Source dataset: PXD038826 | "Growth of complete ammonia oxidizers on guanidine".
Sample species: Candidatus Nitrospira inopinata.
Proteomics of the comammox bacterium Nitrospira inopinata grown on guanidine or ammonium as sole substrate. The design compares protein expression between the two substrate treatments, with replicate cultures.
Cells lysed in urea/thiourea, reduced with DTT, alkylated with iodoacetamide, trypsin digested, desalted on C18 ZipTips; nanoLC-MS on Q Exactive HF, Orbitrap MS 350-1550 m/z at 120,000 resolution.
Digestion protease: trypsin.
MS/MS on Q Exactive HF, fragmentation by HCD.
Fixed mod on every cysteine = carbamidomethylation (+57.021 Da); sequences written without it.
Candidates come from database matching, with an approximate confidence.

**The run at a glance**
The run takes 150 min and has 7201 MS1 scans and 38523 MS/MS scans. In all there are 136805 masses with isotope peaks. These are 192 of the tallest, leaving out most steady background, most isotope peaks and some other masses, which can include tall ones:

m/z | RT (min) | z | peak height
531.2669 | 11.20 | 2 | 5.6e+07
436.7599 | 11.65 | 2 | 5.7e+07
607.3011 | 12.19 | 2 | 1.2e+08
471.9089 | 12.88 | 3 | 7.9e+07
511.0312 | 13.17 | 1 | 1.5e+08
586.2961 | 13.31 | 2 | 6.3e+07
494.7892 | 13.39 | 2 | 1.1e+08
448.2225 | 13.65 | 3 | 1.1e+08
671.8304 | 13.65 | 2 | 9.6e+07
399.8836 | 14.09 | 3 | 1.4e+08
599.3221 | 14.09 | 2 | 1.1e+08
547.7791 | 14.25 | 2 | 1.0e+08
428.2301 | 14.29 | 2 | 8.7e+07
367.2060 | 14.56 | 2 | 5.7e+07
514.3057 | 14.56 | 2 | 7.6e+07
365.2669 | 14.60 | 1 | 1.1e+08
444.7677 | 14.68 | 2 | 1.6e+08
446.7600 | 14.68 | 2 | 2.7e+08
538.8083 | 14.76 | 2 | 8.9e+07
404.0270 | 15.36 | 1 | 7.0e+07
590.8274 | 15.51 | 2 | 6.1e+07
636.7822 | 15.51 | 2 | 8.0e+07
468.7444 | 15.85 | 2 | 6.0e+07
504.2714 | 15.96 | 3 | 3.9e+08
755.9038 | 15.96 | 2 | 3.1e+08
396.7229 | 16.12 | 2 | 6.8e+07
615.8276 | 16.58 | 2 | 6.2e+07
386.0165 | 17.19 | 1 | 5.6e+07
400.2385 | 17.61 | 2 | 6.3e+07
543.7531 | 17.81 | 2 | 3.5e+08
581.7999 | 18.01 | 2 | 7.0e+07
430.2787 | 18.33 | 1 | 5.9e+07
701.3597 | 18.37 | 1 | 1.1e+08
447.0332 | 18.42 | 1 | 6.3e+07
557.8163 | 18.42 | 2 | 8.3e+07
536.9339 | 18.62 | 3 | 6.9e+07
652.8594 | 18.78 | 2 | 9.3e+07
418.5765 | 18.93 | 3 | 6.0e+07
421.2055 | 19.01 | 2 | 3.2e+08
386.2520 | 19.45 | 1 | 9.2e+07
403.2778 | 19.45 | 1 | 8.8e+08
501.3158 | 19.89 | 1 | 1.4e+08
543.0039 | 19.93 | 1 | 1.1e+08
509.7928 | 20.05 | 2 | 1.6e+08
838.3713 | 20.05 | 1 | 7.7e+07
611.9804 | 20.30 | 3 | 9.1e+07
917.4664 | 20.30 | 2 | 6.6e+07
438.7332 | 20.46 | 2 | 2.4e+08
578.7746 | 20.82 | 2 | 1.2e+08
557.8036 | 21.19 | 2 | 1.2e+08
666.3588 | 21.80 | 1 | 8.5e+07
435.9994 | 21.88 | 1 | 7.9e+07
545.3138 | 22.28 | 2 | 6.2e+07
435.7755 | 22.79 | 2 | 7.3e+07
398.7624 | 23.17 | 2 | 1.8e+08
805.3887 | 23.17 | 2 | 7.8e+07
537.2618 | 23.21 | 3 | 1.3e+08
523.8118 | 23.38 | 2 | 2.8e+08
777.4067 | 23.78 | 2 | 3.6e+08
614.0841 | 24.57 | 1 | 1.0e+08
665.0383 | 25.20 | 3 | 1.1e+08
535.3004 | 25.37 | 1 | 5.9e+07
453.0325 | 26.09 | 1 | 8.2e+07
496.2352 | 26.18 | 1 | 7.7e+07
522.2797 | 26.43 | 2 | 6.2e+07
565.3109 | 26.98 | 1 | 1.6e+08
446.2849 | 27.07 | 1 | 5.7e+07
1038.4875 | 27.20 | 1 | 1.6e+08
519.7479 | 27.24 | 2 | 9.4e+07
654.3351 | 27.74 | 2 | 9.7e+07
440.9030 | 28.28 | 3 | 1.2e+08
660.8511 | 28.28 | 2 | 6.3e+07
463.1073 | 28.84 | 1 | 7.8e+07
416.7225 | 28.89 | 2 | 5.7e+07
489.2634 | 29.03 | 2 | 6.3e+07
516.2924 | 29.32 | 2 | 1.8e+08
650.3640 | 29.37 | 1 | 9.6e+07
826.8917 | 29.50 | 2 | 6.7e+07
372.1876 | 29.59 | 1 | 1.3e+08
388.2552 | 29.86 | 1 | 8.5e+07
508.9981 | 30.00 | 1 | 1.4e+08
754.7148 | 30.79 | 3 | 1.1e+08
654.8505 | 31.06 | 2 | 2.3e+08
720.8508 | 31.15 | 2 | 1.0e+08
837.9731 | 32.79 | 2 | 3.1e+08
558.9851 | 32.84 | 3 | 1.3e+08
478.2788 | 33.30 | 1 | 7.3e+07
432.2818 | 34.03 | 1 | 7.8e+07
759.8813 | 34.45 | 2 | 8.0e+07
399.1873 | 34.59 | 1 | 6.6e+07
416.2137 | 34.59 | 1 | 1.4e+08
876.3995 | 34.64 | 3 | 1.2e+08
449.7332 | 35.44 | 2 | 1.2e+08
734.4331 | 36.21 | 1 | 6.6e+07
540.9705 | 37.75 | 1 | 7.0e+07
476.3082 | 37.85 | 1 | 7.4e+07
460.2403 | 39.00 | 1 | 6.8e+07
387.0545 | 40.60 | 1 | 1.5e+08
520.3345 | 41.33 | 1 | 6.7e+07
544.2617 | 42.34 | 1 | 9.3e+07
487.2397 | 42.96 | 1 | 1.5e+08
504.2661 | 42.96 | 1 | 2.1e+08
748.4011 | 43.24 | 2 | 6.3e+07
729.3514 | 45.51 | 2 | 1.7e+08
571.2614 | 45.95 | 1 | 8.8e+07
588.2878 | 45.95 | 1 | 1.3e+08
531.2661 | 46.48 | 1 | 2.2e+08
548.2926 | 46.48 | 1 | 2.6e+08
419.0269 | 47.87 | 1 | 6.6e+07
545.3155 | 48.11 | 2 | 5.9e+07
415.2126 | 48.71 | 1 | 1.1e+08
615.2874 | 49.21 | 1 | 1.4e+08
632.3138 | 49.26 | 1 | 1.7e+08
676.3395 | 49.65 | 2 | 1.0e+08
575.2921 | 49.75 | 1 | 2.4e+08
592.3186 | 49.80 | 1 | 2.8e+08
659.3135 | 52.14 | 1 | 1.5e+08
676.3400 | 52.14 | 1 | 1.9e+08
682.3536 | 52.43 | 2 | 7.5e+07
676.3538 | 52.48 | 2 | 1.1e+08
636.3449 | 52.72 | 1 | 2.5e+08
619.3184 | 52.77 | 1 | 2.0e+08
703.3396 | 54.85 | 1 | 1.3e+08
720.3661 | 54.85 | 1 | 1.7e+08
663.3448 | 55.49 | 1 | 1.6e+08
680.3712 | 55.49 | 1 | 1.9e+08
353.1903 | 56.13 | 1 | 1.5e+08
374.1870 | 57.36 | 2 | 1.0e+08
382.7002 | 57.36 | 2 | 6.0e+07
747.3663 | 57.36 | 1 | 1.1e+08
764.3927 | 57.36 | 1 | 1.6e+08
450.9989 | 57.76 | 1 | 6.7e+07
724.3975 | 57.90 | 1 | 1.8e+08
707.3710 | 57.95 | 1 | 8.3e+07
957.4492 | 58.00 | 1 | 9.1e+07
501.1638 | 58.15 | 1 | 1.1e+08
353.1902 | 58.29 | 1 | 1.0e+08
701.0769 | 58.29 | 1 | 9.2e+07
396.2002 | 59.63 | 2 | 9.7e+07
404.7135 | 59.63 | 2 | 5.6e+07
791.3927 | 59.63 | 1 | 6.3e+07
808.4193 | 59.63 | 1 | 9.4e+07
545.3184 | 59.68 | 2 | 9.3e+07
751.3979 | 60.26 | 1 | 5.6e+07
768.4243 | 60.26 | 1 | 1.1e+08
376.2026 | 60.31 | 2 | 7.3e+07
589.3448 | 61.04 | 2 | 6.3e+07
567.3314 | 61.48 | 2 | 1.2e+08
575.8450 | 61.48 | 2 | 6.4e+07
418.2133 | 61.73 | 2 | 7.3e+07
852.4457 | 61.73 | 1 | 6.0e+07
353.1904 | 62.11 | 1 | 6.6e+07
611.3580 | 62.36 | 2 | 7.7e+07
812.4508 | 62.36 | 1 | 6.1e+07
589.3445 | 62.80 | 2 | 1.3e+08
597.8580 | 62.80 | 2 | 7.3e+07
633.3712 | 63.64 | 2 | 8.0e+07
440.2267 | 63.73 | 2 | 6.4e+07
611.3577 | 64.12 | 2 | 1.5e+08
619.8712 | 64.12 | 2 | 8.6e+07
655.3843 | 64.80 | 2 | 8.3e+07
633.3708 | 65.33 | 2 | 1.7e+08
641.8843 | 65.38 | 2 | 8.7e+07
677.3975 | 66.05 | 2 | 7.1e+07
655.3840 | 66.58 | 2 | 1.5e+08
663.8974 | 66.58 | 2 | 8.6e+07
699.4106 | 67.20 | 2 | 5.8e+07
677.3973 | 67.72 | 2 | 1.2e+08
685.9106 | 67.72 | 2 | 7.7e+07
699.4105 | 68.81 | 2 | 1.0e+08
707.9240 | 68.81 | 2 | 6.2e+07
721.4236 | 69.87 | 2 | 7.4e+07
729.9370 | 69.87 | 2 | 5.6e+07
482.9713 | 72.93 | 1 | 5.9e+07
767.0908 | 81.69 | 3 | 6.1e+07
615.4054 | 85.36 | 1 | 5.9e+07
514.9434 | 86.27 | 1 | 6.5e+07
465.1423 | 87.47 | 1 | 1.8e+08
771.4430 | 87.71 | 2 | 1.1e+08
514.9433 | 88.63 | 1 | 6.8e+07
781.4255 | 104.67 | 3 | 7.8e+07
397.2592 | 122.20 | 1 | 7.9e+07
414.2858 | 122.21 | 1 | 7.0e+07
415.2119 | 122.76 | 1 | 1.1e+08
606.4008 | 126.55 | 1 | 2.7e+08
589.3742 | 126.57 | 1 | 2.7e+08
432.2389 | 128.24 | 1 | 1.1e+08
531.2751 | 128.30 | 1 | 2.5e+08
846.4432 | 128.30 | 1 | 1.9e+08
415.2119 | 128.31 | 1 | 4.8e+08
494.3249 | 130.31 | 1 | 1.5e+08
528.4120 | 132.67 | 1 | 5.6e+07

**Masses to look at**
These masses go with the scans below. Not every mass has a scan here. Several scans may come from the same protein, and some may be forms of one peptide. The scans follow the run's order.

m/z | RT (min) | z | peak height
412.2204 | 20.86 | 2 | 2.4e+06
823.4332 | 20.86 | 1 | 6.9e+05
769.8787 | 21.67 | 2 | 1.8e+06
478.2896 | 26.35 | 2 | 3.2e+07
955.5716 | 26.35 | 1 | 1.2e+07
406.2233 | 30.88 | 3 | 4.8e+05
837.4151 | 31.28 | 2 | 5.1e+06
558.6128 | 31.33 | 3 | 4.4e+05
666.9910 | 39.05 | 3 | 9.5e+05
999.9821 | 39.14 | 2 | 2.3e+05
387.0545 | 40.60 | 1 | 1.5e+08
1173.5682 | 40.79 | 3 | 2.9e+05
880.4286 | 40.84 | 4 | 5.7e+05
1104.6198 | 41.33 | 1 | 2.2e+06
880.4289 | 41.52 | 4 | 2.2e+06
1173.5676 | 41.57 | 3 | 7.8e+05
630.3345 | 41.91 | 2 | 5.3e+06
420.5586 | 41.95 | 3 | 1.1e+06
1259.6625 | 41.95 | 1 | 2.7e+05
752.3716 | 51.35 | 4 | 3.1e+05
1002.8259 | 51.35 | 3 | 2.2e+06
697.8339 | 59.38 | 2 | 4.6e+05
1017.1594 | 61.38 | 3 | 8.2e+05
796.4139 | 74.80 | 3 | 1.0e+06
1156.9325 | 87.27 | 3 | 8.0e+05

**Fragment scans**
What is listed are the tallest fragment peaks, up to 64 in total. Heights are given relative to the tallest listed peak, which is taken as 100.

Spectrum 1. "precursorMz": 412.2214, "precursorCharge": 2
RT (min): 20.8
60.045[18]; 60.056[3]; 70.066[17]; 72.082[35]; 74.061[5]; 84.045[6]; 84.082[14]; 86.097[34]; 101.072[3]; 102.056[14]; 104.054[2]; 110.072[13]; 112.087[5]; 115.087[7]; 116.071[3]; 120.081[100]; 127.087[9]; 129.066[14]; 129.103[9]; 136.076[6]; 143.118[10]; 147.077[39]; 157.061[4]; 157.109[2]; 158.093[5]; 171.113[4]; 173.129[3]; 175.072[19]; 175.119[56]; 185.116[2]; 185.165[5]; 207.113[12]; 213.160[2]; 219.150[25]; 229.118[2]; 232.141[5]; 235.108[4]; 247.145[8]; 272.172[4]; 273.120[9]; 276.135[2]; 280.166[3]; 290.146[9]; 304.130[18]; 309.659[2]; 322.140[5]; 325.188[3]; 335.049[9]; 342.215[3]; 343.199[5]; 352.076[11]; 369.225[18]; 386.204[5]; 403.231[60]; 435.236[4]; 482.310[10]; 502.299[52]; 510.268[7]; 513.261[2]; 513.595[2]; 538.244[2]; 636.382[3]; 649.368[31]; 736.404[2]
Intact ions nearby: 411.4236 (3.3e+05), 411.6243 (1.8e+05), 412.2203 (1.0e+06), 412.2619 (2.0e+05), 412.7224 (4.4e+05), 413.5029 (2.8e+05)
Sequences that fit:
1. SSFVIDR, 99%
From: Uncharacterized protein (NITINOP_1582, A0A0S4KTC6, Candidatus Nitrospira)
Assigned peaks:
m/z 175.119: y1
m/z 290.146: y2
m/z 403.231: y3
m/z 502.299: y4
m/z 649.368: y5
m/z 325.188: y5^2
m/z 736.404: y6
m/z 175.072: b2
m/z 322.140: b3
m/z 157.109: y1-H2O
m/z 158.093: y1-NH3
m/z 273.120: y2-NH3
m/z 386.204: y3-NH3
m/z 157.061: b2-H2O
m/z 304.130: b3-H2O
m/z 60.045: a1
m/z 147.077: a2
m/z 185.165: int VI-CO
m/z 207.113: int SF-CO
m/z 213.160: int VI
m/z 219.150: int FV-CO
m/z 229.118: int ID
m/z 235.108: int SF
m/z 247.145: int FV
m/z 72.082: immonium V
m/z 86.097: immonium L/I
m/z 112.087: immonium R-NH3
m/z 120.081: immonium F

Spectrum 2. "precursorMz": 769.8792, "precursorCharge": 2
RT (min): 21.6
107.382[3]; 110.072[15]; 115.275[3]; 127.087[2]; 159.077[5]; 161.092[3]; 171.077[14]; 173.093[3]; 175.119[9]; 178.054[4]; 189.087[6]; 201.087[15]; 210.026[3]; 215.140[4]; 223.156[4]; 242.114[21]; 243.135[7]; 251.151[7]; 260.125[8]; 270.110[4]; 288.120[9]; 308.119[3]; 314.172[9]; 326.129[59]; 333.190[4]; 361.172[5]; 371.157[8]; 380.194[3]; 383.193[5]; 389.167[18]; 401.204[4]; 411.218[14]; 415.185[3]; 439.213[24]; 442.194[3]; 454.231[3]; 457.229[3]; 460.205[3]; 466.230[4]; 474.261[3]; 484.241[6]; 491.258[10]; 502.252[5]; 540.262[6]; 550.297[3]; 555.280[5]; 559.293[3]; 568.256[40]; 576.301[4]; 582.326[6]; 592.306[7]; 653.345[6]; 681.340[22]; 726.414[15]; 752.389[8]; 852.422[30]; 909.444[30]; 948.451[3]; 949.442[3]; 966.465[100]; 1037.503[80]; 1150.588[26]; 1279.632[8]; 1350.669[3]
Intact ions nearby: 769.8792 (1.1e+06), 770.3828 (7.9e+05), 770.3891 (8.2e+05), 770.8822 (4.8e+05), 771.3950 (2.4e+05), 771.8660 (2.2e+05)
Sequences that fit:
1. TSAELAGGPYTGTGTR, 99%
From: Uncharacterized protein (NITINOP_1582, A0A0S4KTC6, Candidatus Nitrospira)
Assigned peaks:
m/z 175.119: y1
m/z 333.190: y3
m/z 491.258: y5
m/z 592.306: y6
m/z 852.422: y8
m/z 909.444: y9
m/z 966.465: y10
m/z 1037.503: y11
m/z 1150.588: y12
m/z 1279.632: y13
m/z 1350.669: y14
m/z 189.087: b2
m/z 260.125: b3
m/z 389.167: b4
m/z 502.252: b5
m/z 948.451: y10-H2O
m/z 949.442: y10-NH3
m/z 171.077: b2-H2O
m/z 242.114: b3-H2O
m/z 371.157: b4-H2O
m/z 484.241: b5-H2O
m/z 555.280: b6-H2O
m/z 161.092: a2
m/z 361.172: a4
m/z 159.077: int SA
m/z 173.093: int AE-CO
m/z 201.087: int AE
m/z 215.140: int EL-CO
m/z 243.135: int EL
m/z 270.110: int SAE-H2O
m/z 288.120: int SAE
m/z 314.172: int AEL
m/z 401.204: int SAEL

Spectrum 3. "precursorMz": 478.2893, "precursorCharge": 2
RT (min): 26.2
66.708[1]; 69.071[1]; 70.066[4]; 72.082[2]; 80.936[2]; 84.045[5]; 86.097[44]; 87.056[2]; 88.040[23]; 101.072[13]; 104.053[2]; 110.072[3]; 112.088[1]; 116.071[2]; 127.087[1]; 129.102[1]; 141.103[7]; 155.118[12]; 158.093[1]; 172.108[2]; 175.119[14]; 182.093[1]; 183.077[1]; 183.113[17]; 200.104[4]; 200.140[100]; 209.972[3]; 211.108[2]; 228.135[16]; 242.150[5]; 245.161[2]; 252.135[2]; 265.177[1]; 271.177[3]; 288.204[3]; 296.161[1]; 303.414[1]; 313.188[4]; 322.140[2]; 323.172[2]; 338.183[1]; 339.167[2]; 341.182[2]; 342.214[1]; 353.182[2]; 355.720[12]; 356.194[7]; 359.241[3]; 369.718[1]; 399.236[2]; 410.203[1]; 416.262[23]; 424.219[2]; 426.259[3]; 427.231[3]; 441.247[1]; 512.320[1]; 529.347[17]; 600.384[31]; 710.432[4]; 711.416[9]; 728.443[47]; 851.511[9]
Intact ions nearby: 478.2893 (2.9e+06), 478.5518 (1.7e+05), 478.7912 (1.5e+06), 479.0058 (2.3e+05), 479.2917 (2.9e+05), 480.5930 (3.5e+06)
Sequences that fit:
1. NIQALGAIR, 99%
From: Uncharacterized protein (NITINOP_1582, A0A0S4KTC6, Candidatus Nitrospira)
Assigned peaks:
m/z 175.119: y1
m/z 288.204: y2
m/z 359.241: y3
m/z 416.262: y4
m/z 529.347: y5
m/z 265.177: y5^2
m/z 600.384: y6
m/z 728.443: y7
m/z 228.135: b2
m/z 356.194: b3
m/z 427.231: b4
m/z 158.093: y1-NH3
m/z 271.177: y2-NH3
m/z 342.214: y3-NH3
m/z 399.236: y4-NH3
m/z 512.320: y5-NH3
m/z 711.416: y7-NH3
m/z 211.108: b2-NH3
m/z 338.183: b3-H2O
m/z 339.167: b3-NH3
m/z 410.203: b4-NH3
m/z 87.056: a1
m/z 200.140: a2
m/z 172.108: int QA-CO
m/z 200.104: int QA
m/z 242.150: int IQ
m/z 313.188: int IQA
m/z 84.045: immonium Q-NH3
m/z 86.097: immonium L/I
m/z 101.072: immonium Q
m/z 112.088: immonium R-NH3

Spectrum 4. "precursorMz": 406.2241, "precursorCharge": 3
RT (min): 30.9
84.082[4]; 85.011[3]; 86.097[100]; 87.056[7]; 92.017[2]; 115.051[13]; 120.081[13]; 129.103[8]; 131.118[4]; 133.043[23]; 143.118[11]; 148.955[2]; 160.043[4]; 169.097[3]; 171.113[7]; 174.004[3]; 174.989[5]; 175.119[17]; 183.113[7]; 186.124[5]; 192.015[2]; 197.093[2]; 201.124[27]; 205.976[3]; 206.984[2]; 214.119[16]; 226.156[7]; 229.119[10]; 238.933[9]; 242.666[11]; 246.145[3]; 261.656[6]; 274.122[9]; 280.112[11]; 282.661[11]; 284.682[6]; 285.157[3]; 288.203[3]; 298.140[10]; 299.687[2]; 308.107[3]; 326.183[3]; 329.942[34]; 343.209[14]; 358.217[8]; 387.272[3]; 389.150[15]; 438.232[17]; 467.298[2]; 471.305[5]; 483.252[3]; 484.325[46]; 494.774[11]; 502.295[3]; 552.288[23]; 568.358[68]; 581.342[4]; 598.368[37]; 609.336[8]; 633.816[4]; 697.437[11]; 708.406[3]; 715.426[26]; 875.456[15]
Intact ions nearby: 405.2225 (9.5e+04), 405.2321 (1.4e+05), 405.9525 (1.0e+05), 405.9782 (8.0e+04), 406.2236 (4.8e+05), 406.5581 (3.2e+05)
Sequences that fit:
1. IDLCFPKPAR, 99%
From: Uncharacterized protein (NITINOP_1582, A0A0S4KTC6, Candidatus Nitrospira)
Assigned peaks:
m/z 175.119: y1
m/z 343.209: y3
m/z 471.305: y4
m/z 568.358: y5
m/z 284.682: y5^2
m/z 715.426: y6
m/z 358.217: y6^2
m/z 875.456: y7
m/z 438.232: y7^2
m/z 494.774: y8^2
m/z 552.288: y9^2
m/z 229.119: b2
m/z 326.183: y3-NH3
m/z 201.124: a2
m/z 169.097: int PA
m/z 226.156: int PK
m/z 274.122: int LC
m/z 280.112: int CF-CO
m/z 308.107: int CF
m/z 389.150: int DLC
m/z 84.082: immonium K-NH3
m/z 86.097: immonium L/I
m/z 120.081: immonium F
m/z 133.043: immonium C(cam)

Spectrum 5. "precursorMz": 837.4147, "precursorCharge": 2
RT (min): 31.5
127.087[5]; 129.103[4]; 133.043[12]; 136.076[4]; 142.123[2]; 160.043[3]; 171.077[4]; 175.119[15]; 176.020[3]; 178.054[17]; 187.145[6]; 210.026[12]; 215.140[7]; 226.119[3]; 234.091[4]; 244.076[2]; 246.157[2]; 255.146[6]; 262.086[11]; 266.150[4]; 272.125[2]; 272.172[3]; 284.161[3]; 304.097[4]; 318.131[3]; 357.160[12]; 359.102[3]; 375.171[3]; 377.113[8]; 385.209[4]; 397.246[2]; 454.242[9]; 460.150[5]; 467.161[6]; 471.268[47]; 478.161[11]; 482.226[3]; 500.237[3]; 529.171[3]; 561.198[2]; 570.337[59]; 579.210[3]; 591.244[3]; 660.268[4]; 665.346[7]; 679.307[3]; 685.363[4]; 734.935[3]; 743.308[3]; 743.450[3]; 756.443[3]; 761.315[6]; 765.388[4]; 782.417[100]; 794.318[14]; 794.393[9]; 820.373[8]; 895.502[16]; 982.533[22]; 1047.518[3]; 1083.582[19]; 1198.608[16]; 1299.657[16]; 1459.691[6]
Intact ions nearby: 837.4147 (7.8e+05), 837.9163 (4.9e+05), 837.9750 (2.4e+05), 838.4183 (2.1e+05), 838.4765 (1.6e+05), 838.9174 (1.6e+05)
Sequences that fit:
1. ITCTDTSLPDVPQAR, 99%
From: Uncharacterized protein (NITINOP_1582, A0A0S4KTC6, Candidatus Nitrospira)
Assigned peaks:
m/z 175.119: y1
m/z 246.157: y2
m/z 471.268: y4
m/z 570.337: y5
m/z 685.363: y6
m/z 782.417: y7
m/z 895.502: y8
m/z 982.533: y9
m/z 1083.582: y10
m/z 1198.608: y11
m/z 1299.657: y12
m/z 1459.691: y13
m/z 215.140: b2
m/z 375.171: b3
m/z 591.244: b5
m/z 454.242: y4-NH3
m/z 765.388: y7-NH3
m/z 357.160: b3-H2O
m/z 761.315: b7-H2O
m/z 187.145: a2
m/z 226.119: int PQ
m/z 234.091: int TC-CO
m/z 244.076: int TC-H2O
m/z 262.086: int TC
m/z 318.131: int TDT
m/z 359.102: int CTD-H2O
m/z 377.113: int CTD
m/z 478.161: int TCTD
m/z 133.043: immonium C(cam)

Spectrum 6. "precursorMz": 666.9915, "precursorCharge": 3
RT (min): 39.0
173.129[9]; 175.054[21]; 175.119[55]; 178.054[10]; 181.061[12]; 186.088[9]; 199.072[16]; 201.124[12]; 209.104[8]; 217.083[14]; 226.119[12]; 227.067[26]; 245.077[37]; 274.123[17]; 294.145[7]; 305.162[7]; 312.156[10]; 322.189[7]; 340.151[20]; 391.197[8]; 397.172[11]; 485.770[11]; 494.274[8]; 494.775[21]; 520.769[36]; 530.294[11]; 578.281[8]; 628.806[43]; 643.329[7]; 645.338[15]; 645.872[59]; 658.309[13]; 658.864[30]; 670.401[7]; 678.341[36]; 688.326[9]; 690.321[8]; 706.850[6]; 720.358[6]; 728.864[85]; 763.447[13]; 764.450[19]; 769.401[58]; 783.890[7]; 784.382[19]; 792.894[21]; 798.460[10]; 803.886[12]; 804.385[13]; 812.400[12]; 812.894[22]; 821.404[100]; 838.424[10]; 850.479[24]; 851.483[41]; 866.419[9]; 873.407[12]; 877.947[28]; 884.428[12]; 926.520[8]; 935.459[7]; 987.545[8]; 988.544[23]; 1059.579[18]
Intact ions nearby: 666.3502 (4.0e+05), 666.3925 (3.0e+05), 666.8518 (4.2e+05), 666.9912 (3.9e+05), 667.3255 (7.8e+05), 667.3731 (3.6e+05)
Sequences that fit:
1. EDLGQTVTDRN(+0.98)GNYIFR, 99%
From: Uncharacterized protein (NITINOP_1582, A0A0S4KTC6, Candidatus Nitrospira)
Assigned peaks:
m/z 175.119: y1
m/z 322.189: y2
m/z 769.401: y6
m/z 884.428: y7
m/z 520.769: y8^2
m/z 578.281: y9^2
m/z 628.806: y10^2
m/z 678.341: y11^2
m/z 728.864: y12^2
m/z 792.894: y13^2
m/z 821.404: y14^2
m/z 877.947: y15^2
m/z 935.459: y16^2
m/z 245.077: b2
m/z 305.162: y2-NH3
m/z 783.890: y13-H2O^2
m/z 784.382: y13-NH3^2
m/z 812.400: y14-H2O^2
m/z 812.894: y14-NH3^2
m/z 227.067: b2-H2O
m/z 340.151: b3-H2O
m/z 397.172: b4-H2O
m/z 217.083: a2
m/z 173.129: int TV-CO
m/z 186.088: int GQ
m/z 201.124: int TV
m/z 391.197: int NYI

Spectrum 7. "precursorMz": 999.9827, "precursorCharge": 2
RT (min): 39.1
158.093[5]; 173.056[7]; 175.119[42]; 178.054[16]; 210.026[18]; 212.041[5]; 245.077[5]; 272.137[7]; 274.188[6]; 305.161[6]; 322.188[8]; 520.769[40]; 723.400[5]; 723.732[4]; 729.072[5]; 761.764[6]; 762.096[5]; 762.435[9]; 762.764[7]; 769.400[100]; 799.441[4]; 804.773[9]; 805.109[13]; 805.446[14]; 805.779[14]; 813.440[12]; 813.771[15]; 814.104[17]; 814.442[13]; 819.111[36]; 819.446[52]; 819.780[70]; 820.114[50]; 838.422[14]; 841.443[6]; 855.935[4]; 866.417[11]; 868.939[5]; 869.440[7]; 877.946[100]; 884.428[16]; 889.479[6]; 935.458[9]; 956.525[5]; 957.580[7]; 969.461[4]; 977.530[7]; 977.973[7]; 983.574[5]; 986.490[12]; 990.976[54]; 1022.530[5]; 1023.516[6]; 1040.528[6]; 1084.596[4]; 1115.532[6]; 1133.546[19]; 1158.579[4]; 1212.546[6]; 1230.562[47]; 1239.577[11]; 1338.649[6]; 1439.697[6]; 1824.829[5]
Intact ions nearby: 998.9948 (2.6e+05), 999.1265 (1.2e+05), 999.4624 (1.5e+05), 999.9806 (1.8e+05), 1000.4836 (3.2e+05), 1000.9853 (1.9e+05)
Same neutral mass as scan 6, at another charge and at about the same time. The peaks in common include that scan's b2, y1, y2, y6, y7, y8^2, y15^2 and y16^2.
Sequences that fit:
1. EDLGQTVTDRN(+0.98)GNYIFR, 90%
From: Uncharacterized protein (NITINOP_1582, A0A0S4KTC6, Candidatus Nitrospira)
Assigned peaks:
m/z 175.119: y1
m/z 322.188: y2
m/z 769.400: y6
m/z 884.428: y7
m/z 1040.528: y8
m/z 520.769: y8^2
m/z 877.946: y15^2
m/z 935.458: y16^2
m/z 245.077: b2
m/z 1115.532: b10
m/z 1230.562: b11
m/z 1824.829: b16
m/z 158.093: y1-NH3
m/z 305.161: y2-NH3
m/z 1239.577: y10-NH3
m/z 1338.649: y11-NH3
m/z 1439.697: y12-NH3
m/z 868.939: y15-H2O^2
m/z 869.440: y15-NH3^2
m/z 1212.546: b11-H2O
m/z 990.976: p-H2O^2
m/z 173.056: int N(+0.98)G
m/z 272.137: int DR

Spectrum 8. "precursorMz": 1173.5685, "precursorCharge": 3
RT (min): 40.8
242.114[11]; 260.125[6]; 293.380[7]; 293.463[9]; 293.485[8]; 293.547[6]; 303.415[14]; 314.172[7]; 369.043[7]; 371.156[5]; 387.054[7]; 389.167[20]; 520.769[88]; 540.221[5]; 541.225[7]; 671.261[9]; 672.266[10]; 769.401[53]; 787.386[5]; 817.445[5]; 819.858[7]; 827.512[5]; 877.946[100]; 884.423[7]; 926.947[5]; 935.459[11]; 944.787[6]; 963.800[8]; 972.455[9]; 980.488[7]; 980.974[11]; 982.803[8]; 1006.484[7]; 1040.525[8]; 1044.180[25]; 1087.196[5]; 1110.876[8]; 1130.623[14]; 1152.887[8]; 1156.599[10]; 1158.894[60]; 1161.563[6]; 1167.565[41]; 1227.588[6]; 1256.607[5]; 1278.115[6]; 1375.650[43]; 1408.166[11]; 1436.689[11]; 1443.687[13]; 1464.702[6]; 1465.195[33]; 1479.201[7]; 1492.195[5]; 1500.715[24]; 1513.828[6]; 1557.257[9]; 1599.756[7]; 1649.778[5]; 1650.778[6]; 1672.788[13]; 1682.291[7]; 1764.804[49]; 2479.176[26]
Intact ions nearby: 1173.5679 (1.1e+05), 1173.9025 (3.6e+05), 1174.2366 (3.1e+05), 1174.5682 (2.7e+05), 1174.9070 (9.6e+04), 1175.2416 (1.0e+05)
Against scan 6, this peptide measures about 1519.73 Da heavier. The peaks in common include that scan's y6, y7, y8^2, y15^2 and y16^2. Shifted by that mass: scan 6's b2 to 1764.804 (b18 here).
Sequences that fit:
1. TSAELAGGPYTGTGTREDLGQTVTDRN(+0.98)GNYIFR, 90%
From: Uncharacterized protein (NITINOP_1582, A0A0S4KTC6, Candidatus Nitrospira)
Assigned peaks:
m/z 769.401: y6
m/z 884.423: y7
m/z 1040.525: y8
m/z 520.769: y8^2
m/z 1256.607: y10
m/z 877.946: y15^2
m/z 935.459: y16^2
m/z 1087.196: y30^3
m/z 1110.876: y31^3
m/z 260.125: b3
m/z 389.167: b4
m/z 1649.778: b17
m/z 1764.804: b18
m/z 2479.176: b25
m/z 1375.650: b27^2
m/z 1672.788: b32^2
m/z 926.947: y16-NH3^2
m/z 1227.588: y22-NH3^2
m/z 1278.115: y23-NH3^2
m/z 1408.166: y25-NH3^2
m/z 1436.689: y26-NH3^2
m/z 1464.702: y27-H2O^2
m/z 1465.195: y27-NH3^2
m/z 1500.715: y28-NH3^2
m/z 1557.257: y29-NH3^2
m/z 242.114: b3-H2O
m/z 371.156: b4-H2O
m/z 1167.565: p-H2O^3
m/z 314.172: int AEL
m/z 1650.778: b17 iso1

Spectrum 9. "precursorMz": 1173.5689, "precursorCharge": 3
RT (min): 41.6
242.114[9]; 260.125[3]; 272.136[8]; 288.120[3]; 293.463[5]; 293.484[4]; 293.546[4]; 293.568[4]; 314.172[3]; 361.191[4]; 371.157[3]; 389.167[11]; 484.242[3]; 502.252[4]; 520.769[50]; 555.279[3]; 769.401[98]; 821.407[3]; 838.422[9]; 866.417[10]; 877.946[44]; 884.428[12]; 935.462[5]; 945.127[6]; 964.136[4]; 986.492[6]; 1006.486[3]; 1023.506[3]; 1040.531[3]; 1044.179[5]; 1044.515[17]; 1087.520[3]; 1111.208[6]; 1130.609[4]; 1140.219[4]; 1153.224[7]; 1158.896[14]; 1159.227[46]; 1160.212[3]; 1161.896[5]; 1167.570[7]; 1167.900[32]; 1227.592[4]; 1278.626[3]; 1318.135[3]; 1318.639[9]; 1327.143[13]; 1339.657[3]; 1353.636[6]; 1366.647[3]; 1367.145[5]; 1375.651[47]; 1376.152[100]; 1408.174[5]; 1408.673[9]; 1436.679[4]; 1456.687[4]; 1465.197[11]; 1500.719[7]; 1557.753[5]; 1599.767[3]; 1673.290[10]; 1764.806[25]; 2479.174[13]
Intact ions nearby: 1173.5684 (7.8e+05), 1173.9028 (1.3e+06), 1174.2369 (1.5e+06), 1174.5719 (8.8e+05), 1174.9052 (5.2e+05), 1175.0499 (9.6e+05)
Same precursor as scan 8. Recurring here: that scan's b25, b27^2, y6, y7, y8, y8^2, y15^2 and y16^2.
Sequences that fit:
1. TSAELAGGPYTGTGTREDLGQTVTDRN(+0.98)GNYIFR, 90%
From: Uncharacterized protein (NITINOP_1582, A0A0S4KTC6, Candidatus Nitrospira)
Assigned peaks:
m/z 769.401: y6
m/z 884.428: y7
m/z 1040.531: y8
m/z 520.769: y8^2
m/z 821.407: y14^2
m/z 877.946: y15^2
m/z 935.462: y16^2
m/z 260.125: b3
m/z 389.167: b4
m/z 502.252: b5
m/z 1764.806: b18
m/z 2479.174: b25
m/z 1318.135: b26^2
m/z 1375.651: b27^2
m/z 1023.506: y8-NH3
m/z 1227.592: y22-NH3^2
m/z 1408.174: y25-NH3^2
m/z 1436.679: y26-NH3^2
m/z 1465.197: y27-NH3^2
m/z 1500.719: y28-NH3^2
m/z 242.114: b3-H2O
m/z 371.157: b4-H2O
m/z 484.242: b5-H2O
m/z 555.279: b6-H2O
m/z 1366.647: b27-H2O^2
m/z 1367.145: b27-NH3^2
m/z 1167.570: p-H2O^3
m/z 1167.900: p-NH3^3
m/z 272.136: int DR
m/z 288.120: int SAE
m/z 314.172: int AEL
m/z 1318.639: b26^2 iso1
m/z 1376.152: b27^2 iso1
m/z 1408.673: y25-NH3^2 iso1

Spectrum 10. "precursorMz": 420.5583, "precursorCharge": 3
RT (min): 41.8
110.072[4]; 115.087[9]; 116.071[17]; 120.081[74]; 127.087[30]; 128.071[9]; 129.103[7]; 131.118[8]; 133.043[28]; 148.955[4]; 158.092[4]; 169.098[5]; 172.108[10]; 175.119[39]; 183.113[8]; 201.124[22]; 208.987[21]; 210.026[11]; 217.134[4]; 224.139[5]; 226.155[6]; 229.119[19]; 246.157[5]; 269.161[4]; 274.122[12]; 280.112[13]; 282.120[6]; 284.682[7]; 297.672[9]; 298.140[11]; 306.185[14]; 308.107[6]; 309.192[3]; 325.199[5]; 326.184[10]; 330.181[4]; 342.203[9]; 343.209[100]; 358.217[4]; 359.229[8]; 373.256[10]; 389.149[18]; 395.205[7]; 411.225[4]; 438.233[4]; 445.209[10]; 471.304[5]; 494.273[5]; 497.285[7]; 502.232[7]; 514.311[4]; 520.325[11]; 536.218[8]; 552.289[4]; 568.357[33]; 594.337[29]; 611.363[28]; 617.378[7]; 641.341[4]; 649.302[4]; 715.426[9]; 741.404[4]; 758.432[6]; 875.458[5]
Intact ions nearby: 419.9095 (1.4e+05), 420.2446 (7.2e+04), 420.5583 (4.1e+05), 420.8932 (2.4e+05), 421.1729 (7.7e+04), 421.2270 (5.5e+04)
Relative to scan 4, the neutral mass is about 43.00 Da heavier. Shared peaks include that scan's b2, y1 and y3. Moved by the same mass, divided by the ion's charge: that scan's y4 to 514.311, y5 to 611.363, y5^2 to 306.185, y6 to 758.432.
Sequences that fit:
1. IDLCFPK(+43.01)PAR, 90%
From: Uncharacterized protein (NITINOP_1582, A0A0S4KTC6, Candidatus Nitrospira)
Assigned peaks:
m/z 175.119: y1
m/z 246.157: y2
m/z 343.209: y3
m/z 172.108: y3^2
m/z 514.311: y4
m/z 611.363: y5
m/z 306.185: y5^2
m/z 758.432: y6
m/z 229.119: b2
m/z 342.203: b3
m/z 502.232: b4
m/z 649.302: b5
m/z 158.092: y1-NH3
m/z 325.199: y3-H2O
m/z 326.184: y3-NH3
m/z 497.285: y4-NH3
m/z 594.337: y5-NH3
m/z 297.672: y5-NH3^2
m/z 741.404: y6-NH3
m/z 201.124: a2
m/z 169.098: int PA
m/z 269.161: int PK(+43.01)
m/z 274.122: int LC
m/z 280.112: int CF-CO
m/z 308.107: int CF
m/z 389.149: int DLC
m/z 536.218: int DLCF
m/z 120.081: immonium F
m/z 133.043: immonium C(cam)

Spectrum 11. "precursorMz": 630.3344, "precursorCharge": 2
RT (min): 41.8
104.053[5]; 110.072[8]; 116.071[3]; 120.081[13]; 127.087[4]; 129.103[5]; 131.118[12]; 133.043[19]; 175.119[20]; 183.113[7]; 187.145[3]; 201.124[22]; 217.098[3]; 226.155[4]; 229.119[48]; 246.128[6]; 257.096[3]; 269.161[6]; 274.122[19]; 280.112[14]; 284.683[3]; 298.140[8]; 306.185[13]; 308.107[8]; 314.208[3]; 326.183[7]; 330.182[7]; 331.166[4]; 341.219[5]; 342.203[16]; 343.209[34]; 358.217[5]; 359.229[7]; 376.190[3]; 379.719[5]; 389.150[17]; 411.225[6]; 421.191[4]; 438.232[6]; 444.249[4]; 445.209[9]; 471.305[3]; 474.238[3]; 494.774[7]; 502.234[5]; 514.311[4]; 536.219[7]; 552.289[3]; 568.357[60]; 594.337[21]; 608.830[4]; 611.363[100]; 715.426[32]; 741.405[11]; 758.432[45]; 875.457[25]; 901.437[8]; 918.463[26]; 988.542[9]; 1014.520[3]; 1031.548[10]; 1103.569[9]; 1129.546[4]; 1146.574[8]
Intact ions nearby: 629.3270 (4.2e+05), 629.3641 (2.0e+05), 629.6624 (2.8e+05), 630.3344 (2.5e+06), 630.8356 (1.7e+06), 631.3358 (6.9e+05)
The same neutral mass as scan 10, at another charge and at about the same time. Recurring here: scan 10's b3, b4, y1, y3, y4, y5, y5^2 and y6.
Sequences that fit:
1. IDLCFPK(+43.01)PAR, 90%
From: Uncharacterized protein (NITINOP_1582, A0A0S4KTC6, Candidatus Nitrospira)
Assigned peaks:
m/z 175.119: y1
m/z 343.209: y3
m/z 514.311: y4
m/z 611.363: y5
m/z 306.185: y5^2
m/z 758.432: y6
m/z 379.719: y6^2
m/z 918.463: y7
m/z 1031.548: y8
m/z 1146.574: y9
m/z 229.119: b2
m/z 342.203: b3
m/z 502.234: b4
m/z 326.183: y3-NH3
m/z 594.337: y5-NH3
m/z 741.405: y6-NH3
m/z 901.437: y7-NH3
m/z 1129.546: y9-NH3
m/z 201.124: a2
m/z 314.208: a3
m/z 474.238: a4
m/z 246.128: int LC-CO
m/z 269.161: int PK(+43.01)
m/z 274.122: int LC
m/z 280.112: int CF-CO
m/z 308.107: int CF
m/z 389.150: int DLC
m/z 421.191: int LCF
m/z 536.219: int DLCF
m/z 120.081: immonium F
m/z 133.043: immonium C(cam)

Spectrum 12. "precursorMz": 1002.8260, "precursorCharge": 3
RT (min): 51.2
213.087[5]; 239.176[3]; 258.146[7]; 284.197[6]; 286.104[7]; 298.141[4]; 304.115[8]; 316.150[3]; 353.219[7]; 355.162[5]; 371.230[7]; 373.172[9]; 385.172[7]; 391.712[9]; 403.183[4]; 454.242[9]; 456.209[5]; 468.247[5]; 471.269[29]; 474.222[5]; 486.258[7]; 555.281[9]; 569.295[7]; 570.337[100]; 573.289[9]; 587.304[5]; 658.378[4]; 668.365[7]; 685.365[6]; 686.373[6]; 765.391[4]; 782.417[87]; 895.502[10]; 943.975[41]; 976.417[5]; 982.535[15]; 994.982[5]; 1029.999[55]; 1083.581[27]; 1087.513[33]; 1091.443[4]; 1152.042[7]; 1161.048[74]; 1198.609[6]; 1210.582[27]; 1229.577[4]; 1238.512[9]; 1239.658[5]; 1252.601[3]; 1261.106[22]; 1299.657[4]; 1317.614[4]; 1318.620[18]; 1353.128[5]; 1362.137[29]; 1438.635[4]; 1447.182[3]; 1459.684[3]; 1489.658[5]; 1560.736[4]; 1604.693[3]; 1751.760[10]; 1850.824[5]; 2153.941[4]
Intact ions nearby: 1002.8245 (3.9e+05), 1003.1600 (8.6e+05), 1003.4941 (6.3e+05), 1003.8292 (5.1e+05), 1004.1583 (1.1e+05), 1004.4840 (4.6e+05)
Compared with scan 5, the neutral mass is about 1332.64 Da heavier. The peaks in common include that scan's y6, y7, y8, y9, y10, y11, y12 and y13.
Sequences that fit:
1. LGISDTVFDGDGRITCTDTSLPDVPQAR, 99%
From: Uncharacterized protein (NITINOP_1582, A0A0S4KTC6, Candidatus Nitrospira)
Assigned peaks:
m/z 471.269: y4
m/z 570.337: y5
m/z 685.365: y6
m/z 782.417: y7
m/z 391.712: y7^2
m/z 895.502: y8
m/z 982.535: y9
m/z 1083.581: y10
m/z 1198.609: y11
m/z 1299.657: y12
m/z 1459.684: y13
m/z 1560.736: y14
m/z 943.975: y17^2
m/z 1029.999: y19^2
m/z 1087.513: y20^2
m/z 1161.048: y21^2
m/z 1210.582: y22^2
m/z 1261.106: y23^2
m/z 1318.620: y24^2
m/z 1362.137: y25^2
m/z 1447.182: y27^2
m/z 284.197: b3
m/z 371.230: b4
m/z 486.258: b5
m/z 587.304: b6
m/z 686.373: b7
m/z 454.242: y4-NH3
m/z 765.391: y7-NH3
m/z 1152.042: y21-H2O^2
m/z 1252.601: y23-NH3^2
m/z 1353.128: y25-H2O^2
m/z 353.219: b4-H2O
m/z 468.247: b5-H2O
m/z 569.295: b6-H2O
m/z 668.365: b7-H2O
m/z 658.378: a7
m/z 213.087: int PD
m/z 258.146: int GIS
m/z 286.104: int SDT-H2O
m/z 298.141: int ISD-H2O
m/z 304.115: int SDT
m/z 316.150: int ISD
m/z 373.172: int GISD
m/z 403.183: int SDTV

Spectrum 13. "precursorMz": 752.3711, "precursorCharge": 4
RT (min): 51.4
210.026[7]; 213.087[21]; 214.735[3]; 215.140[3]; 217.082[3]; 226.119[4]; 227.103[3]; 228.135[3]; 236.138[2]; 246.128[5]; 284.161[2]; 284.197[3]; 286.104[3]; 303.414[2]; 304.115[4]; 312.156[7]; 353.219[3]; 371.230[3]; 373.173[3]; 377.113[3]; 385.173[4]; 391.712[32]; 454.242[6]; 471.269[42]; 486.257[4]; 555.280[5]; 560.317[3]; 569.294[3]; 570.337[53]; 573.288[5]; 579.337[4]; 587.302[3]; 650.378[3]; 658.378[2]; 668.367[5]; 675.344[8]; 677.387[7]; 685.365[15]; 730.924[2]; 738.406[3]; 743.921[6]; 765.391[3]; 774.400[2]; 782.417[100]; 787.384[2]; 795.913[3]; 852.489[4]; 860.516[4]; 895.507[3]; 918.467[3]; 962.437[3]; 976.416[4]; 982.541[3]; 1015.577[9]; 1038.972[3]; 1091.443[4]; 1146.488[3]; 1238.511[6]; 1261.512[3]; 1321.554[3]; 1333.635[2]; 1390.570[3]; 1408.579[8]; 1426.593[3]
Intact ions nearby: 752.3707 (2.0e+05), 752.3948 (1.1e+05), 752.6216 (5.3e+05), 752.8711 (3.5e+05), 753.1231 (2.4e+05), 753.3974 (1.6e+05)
Same neutral mass as scan 12, in a different charge state and at about the same time. The peaks in common include that scan's b6, y4, y5, y6, y7, y7^2, y8 and y9.
Sequences that fit:
1. LGISDTVFDGDGRITCTDTSLPDVPQAR, 90%
From: Uncharacterized protein (NITINOP_1582, A0A0S4KTC6, Candidatus Nitrospira)
Assigned peaks:
m/z 471.269: y4
m/z 236.138: y4^2
m/z 570.337: y5
m/z 685.365: y6
m/z 782.417: y7
m/z 391.712: y7^2
m/z 895.507: y8
m/z 982.541: y9
m/z 284.197: b3
m/z 371.230: b4
m/z 486.257: b5
m/z 587.302: b6
m/z 1333.635: b13
m/z 962.437: b18^2
m/z 454.242: y4-NH3
m/z 765.391: y7-NH3
m/z 353.219: b4-H2O
m/z 569.294: b6-H2O
m/z 668.367: b7-H2O
m/z 213.087: int PD
m/z 215.140: int IT
m/z 217.082: int DT
m/z 226.119: int PQ
m/z 286.104: int SDT-H2O
m/z 304.115: int SDT
m/z 312.156: int PDV
m/z 373.173: int GISD
m/z 377.113: int CTD

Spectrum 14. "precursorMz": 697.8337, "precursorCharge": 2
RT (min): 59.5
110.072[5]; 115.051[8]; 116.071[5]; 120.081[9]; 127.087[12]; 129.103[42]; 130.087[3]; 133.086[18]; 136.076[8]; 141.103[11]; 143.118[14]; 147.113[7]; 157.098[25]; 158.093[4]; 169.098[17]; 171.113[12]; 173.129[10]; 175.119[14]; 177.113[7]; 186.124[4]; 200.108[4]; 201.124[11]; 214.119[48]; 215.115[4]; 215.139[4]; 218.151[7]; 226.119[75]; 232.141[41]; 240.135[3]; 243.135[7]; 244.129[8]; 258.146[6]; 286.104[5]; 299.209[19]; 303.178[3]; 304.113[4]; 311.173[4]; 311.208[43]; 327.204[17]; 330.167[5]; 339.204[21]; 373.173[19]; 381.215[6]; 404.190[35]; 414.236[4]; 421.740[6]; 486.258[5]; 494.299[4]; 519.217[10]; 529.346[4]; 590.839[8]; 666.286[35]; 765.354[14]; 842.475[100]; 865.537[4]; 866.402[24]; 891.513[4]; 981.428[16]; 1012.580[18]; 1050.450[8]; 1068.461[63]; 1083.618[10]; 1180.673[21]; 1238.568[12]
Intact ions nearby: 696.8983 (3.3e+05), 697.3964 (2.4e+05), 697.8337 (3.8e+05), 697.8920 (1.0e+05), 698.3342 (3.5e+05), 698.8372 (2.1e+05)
Sequences that fit:
1. (+43.01)-LGISDTVFDGDGR, 90%
From: Uncharacterized protein (NITINOP_1582, A0A0S4KTC6, Candidatus Nitrospira)
Assigned peaks:
m/z 175.119: y1
m/z 232.141: y2
m/z 404.190: y4
m/z 519.217: y5
m/z 666.286: y6
m/z 765.354: y7
m/z 866.402: y8
m/z 981.428: y9
m/z 1068.461: y10
m/z 1238.568: y12
m/z 157.098: b1
m/z 214.119: b2
m/z 327.204: b3
m/z 414.236: b4
m/z 158.093: y1-NH3
m/z 215.115: y2-NH3
m/z 1050.450: y10-H2O
m/z 129.103: a1
m/z 186.124: a2
m/z 299.209: a3
m/z 143.118: int GI-CO
m/z 171.113: int GI
m/z 173.129: int IS-CO
m/z 201.124: int IS
m/z 240.135: int GIS-H2O
m/z 258.146: int GIS
m/z 286.104: int SDT-H2O
m/z 304.113: int SDT
m/z 373.173: int GISD
m/z 120.081: immonium F

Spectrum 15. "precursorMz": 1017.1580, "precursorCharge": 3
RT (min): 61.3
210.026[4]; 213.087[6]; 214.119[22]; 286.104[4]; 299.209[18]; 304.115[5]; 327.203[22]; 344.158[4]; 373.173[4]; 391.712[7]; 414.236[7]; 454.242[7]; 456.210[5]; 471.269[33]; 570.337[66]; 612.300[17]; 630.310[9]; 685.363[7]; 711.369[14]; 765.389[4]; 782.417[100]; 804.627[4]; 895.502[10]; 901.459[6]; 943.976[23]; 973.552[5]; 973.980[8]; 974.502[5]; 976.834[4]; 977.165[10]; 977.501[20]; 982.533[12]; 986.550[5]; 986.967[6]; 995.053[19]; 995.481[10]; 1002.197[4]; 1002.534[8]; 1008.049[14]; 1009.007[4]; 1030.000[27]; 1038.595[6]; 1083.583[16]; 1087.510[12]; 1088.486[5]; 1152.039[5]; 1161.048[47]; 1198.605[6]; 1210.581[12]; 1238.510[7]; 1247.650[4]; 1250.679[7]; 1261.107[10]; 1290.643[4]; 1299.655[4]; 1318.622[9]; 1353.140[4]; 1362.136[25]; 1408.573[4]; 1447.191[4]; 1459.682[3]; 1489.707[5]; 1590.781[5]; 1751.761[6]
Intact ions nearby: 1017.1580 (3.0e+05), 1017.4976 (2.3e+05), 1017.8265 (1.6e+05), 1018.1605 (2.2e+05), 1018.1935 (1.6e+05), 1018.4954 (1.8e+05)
Compared with scan 12, the neutral mass is about 43.00 Da heavier. Shared peaks include that scan's y19^2, y20^2, y21^2, y22^2, y23^2, y24^2, y25^2 and y27^2. Moved by the same mass: scan 12's b4 to 414.236, b6 to 630.310.
Sequences that fit:
1. (+43.01)-LGISDTVFDGDGRITCTDTSLPDVPQAR, 90%
From: Uncharacterized protein (NITINOP_1582, A0A0S4KTC6, Candidatus Nitrospira)
Assigned peaks:
m/z 471.269: y4
m/z 570.337: y5
m/z 685.363: y6
m/z 782.417: y7
m/z 391.712: y7^2
m/z 895.502: y8
m/z 982.533: y9
m/z 1083.583: y10
m/z 1198.605: y11
m/z 1299.655: y12
m/z 1459.682: y13
m/z 943.976: y17^2
m/z 1030.000: y19^2
m/z 1087.510: y20^2
m/z 1161.048: y21^2
m/z 1210.581: y22^2
m/z 1261.107: y23^2
m/z 1318.622: y24^2
m/z 1362.136: y25^2
m/z 1447.191: y27^2
m/z 214.119: b2
m/z 327.203: b3
m/z 414.236: b4
m/z 630.310: b6
m/z 1590.781: b15
m/z 454.242: y4-NH3
m/z 765.389: y7-NH3
m/z 1152.039: y21-H2O^2
m/z 1353.140: y25-H2O^2
m/z 612.300: b6-H2O
m/z 711.369: b7-H2O
m/z 299.209: a3
m/z 213.087: int PD
m/z 286.104: int SDT-H2O
m/z 304.115: int SDT
m/z 373.173: int GISD

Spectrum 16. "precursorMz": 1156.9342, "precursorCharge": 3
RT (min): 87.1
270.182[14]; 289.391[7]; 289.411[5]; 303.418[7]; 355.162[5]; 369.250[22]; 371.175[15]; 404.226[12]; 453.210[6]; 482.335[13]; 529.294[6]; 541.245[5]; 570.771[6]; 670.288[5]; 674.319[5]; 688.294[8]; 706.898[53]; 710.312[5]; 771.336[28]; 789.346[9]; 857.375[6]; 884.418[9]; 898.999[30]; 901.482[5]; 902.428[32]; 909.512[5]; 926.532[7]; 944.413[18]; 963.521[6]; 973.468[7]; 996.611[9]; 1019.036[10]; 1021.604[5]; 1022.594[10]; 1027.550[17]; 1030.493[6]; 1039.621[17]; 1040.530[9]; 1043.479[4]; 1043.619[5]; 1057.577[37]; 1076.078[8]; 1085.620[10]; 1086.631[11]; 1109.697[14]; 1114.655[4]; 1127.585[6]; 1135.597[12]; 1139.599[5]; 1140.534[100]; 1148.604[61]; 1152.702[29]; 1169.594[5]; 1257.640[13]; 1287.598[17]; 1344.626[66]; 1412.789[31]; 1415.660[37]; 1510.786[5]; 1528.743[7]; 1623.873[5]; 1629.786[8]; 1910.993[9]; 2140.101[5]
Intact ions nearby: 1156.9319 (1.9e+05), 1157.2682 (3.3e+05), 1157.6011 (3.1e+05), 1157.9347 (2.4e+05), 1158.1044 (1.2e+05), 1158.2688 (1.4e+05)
Sequences that fit:
1. IGIGSIVDK(+43.01)LIPLCSTETLAGFPVSFQEYDR, 30%
From: Uncharacterized protein (NITINOP_1582, A0A0S4KTC6, Candidatus Nitrospira), if the peptide is right
Assigned peaks:
m/z 453.210: y3
m/z 710.312: y5
m/z 857.375: y6
m/z 944.413: y7
m/z 1043.479: y8
m/z 1140.534: y9
m/z 570.771: y9^2
m/z 1287.598: y10
m/z 1344.626: y11
m/z 1415.660: y12
m/z 1528.743: y13
m/z 1629.786: y14
m/z 926.532: b9
m/z 1039.621: b10
m/z 1152.702: b11
m/z 909.512: b9-NH3
m/z 1021.604: b10-H2O
m/z 1022.594: b10-NH3
m/z 371.175: int PLC
m/z 688.294: int PLCSTE

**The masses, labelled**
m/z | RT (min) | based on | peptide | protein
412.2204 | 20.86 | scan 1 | SSFVIDR | Uncharacterized protein (A0A0S4KTC6)
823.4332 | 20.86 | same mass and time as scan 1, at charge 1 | SSFVIDR | Uncharacterized protein (A0A0S4KTC6)
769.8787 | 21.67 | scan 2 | TSAELAGGPYTGTGTR | Uncharacterized protein (A0A0S4KTC6)
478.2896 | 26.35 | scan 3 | NIQALGAIR | Uncharacterized protein (A0A0S4KTC6)
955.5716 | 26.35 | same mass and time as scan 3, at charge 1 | NIQALGAIR | Uncharacterized protein (A0A0S4KTC6)
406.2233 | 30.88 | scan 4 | IDLCFPKPAR | Uncharacterized protein (A0A0S4KTC6)
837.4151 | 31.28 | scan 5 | ITCTDTSLPDVPQAR | Uncharacterized protein (A0A0S4KTC6)
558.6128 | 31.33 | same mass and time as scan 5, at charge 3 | ITCTDTSLPDVPQAR | Uncharacterized protein (A0A0S4KTC6)
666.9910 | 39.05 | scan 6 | EDLGQTVTDRN(+0.98)GNYIFR | Uncharacterized protein (A0A0S4KTC6)
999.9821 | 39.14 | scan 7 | EDLGQTVTDRN(+0.98)GNYIFR | Uncharacterized protein (A0A0S4KTC6)
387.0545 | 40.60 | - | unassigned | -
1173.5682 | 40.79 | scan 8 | TSAELAGGPYTGTGTREDLGQTVTDRN(+0.98)GNYIFR | Uncharacterized protein (A0A0S4KTC6)
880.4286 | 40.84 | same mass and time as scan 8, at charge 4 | TSAELAGGPYTGTGTREDLGQTVTDRN(+0.98)GNYIFR | Uncharacterized protein (A0A0S4KTC6)
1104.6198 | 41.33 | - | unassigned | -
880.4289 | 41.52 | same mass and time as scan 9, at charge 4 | TSAELAGGPYTGTGTREDLGQTVTDRN(+0.98)GNYIFR | Uncharacterized protein (A0A0S4KTC6)
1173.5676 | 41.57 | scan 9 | TSAELAGGPYTGTGTREDLGQTVTDRN(+0.98)GNYIFR | Uncharacterized protein (A0A0S4KTC6)
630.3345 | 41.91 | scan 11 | IDLCFPK(+43.01)PAR | Uncharacterized protein (A0A0S4KTC6)
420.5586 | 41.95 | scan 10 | IDLCFPK(+43.01)PAR | Uncharacterized protein (A0A0S4KTC6)
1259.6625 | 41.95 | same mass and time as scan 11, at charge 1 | IDLCFPK(+43.01)PAR | Uncharacterized protein (A0A0S4KTC6)
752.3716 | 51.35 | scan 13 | LGISDTVFDGDGRITCTDTSLPDVPQAR | Uncharacterized protein (A0A0S4KTC6)
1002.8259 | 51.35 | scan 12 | LGISDTVFDGDGRITCTDTSLPDVPQAR | Uncharacterized protein (A0A0S4KTC6)
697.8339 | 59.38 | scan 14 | (+43.01)-LGISDTVFDGDGR | Uncharacterized protein (A0A0S4KTC6)
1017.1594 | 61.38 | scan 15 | (+43.01)-LGISDTVFDGDGRITCTDTSLPDVPQAR | Uncharacterized protein (A0A0S4KTC6)
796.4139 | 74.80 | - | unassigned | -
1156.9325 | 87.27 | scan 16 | IGIGSIVDK(+43.01)LIPLCSTETLAGFPVSFQEYDR (only a guess) | Uncharacterized protein (A0A0S4KTC6), if the peptide is right

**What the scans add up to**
- Scans 1, 2, 3, 4, 5, 6, 7, 8, 9, 10, 11, 12, 13, 14 and 15: 9 peptides of Uncharacterized protein (NITINOP_1582, A0A0S4KTC6, Candidatus Nitrospira). These scans cover residues 234-240, 272-304, 363-372 and 380-416 of its 725 residues. Scan 16 may belong here too.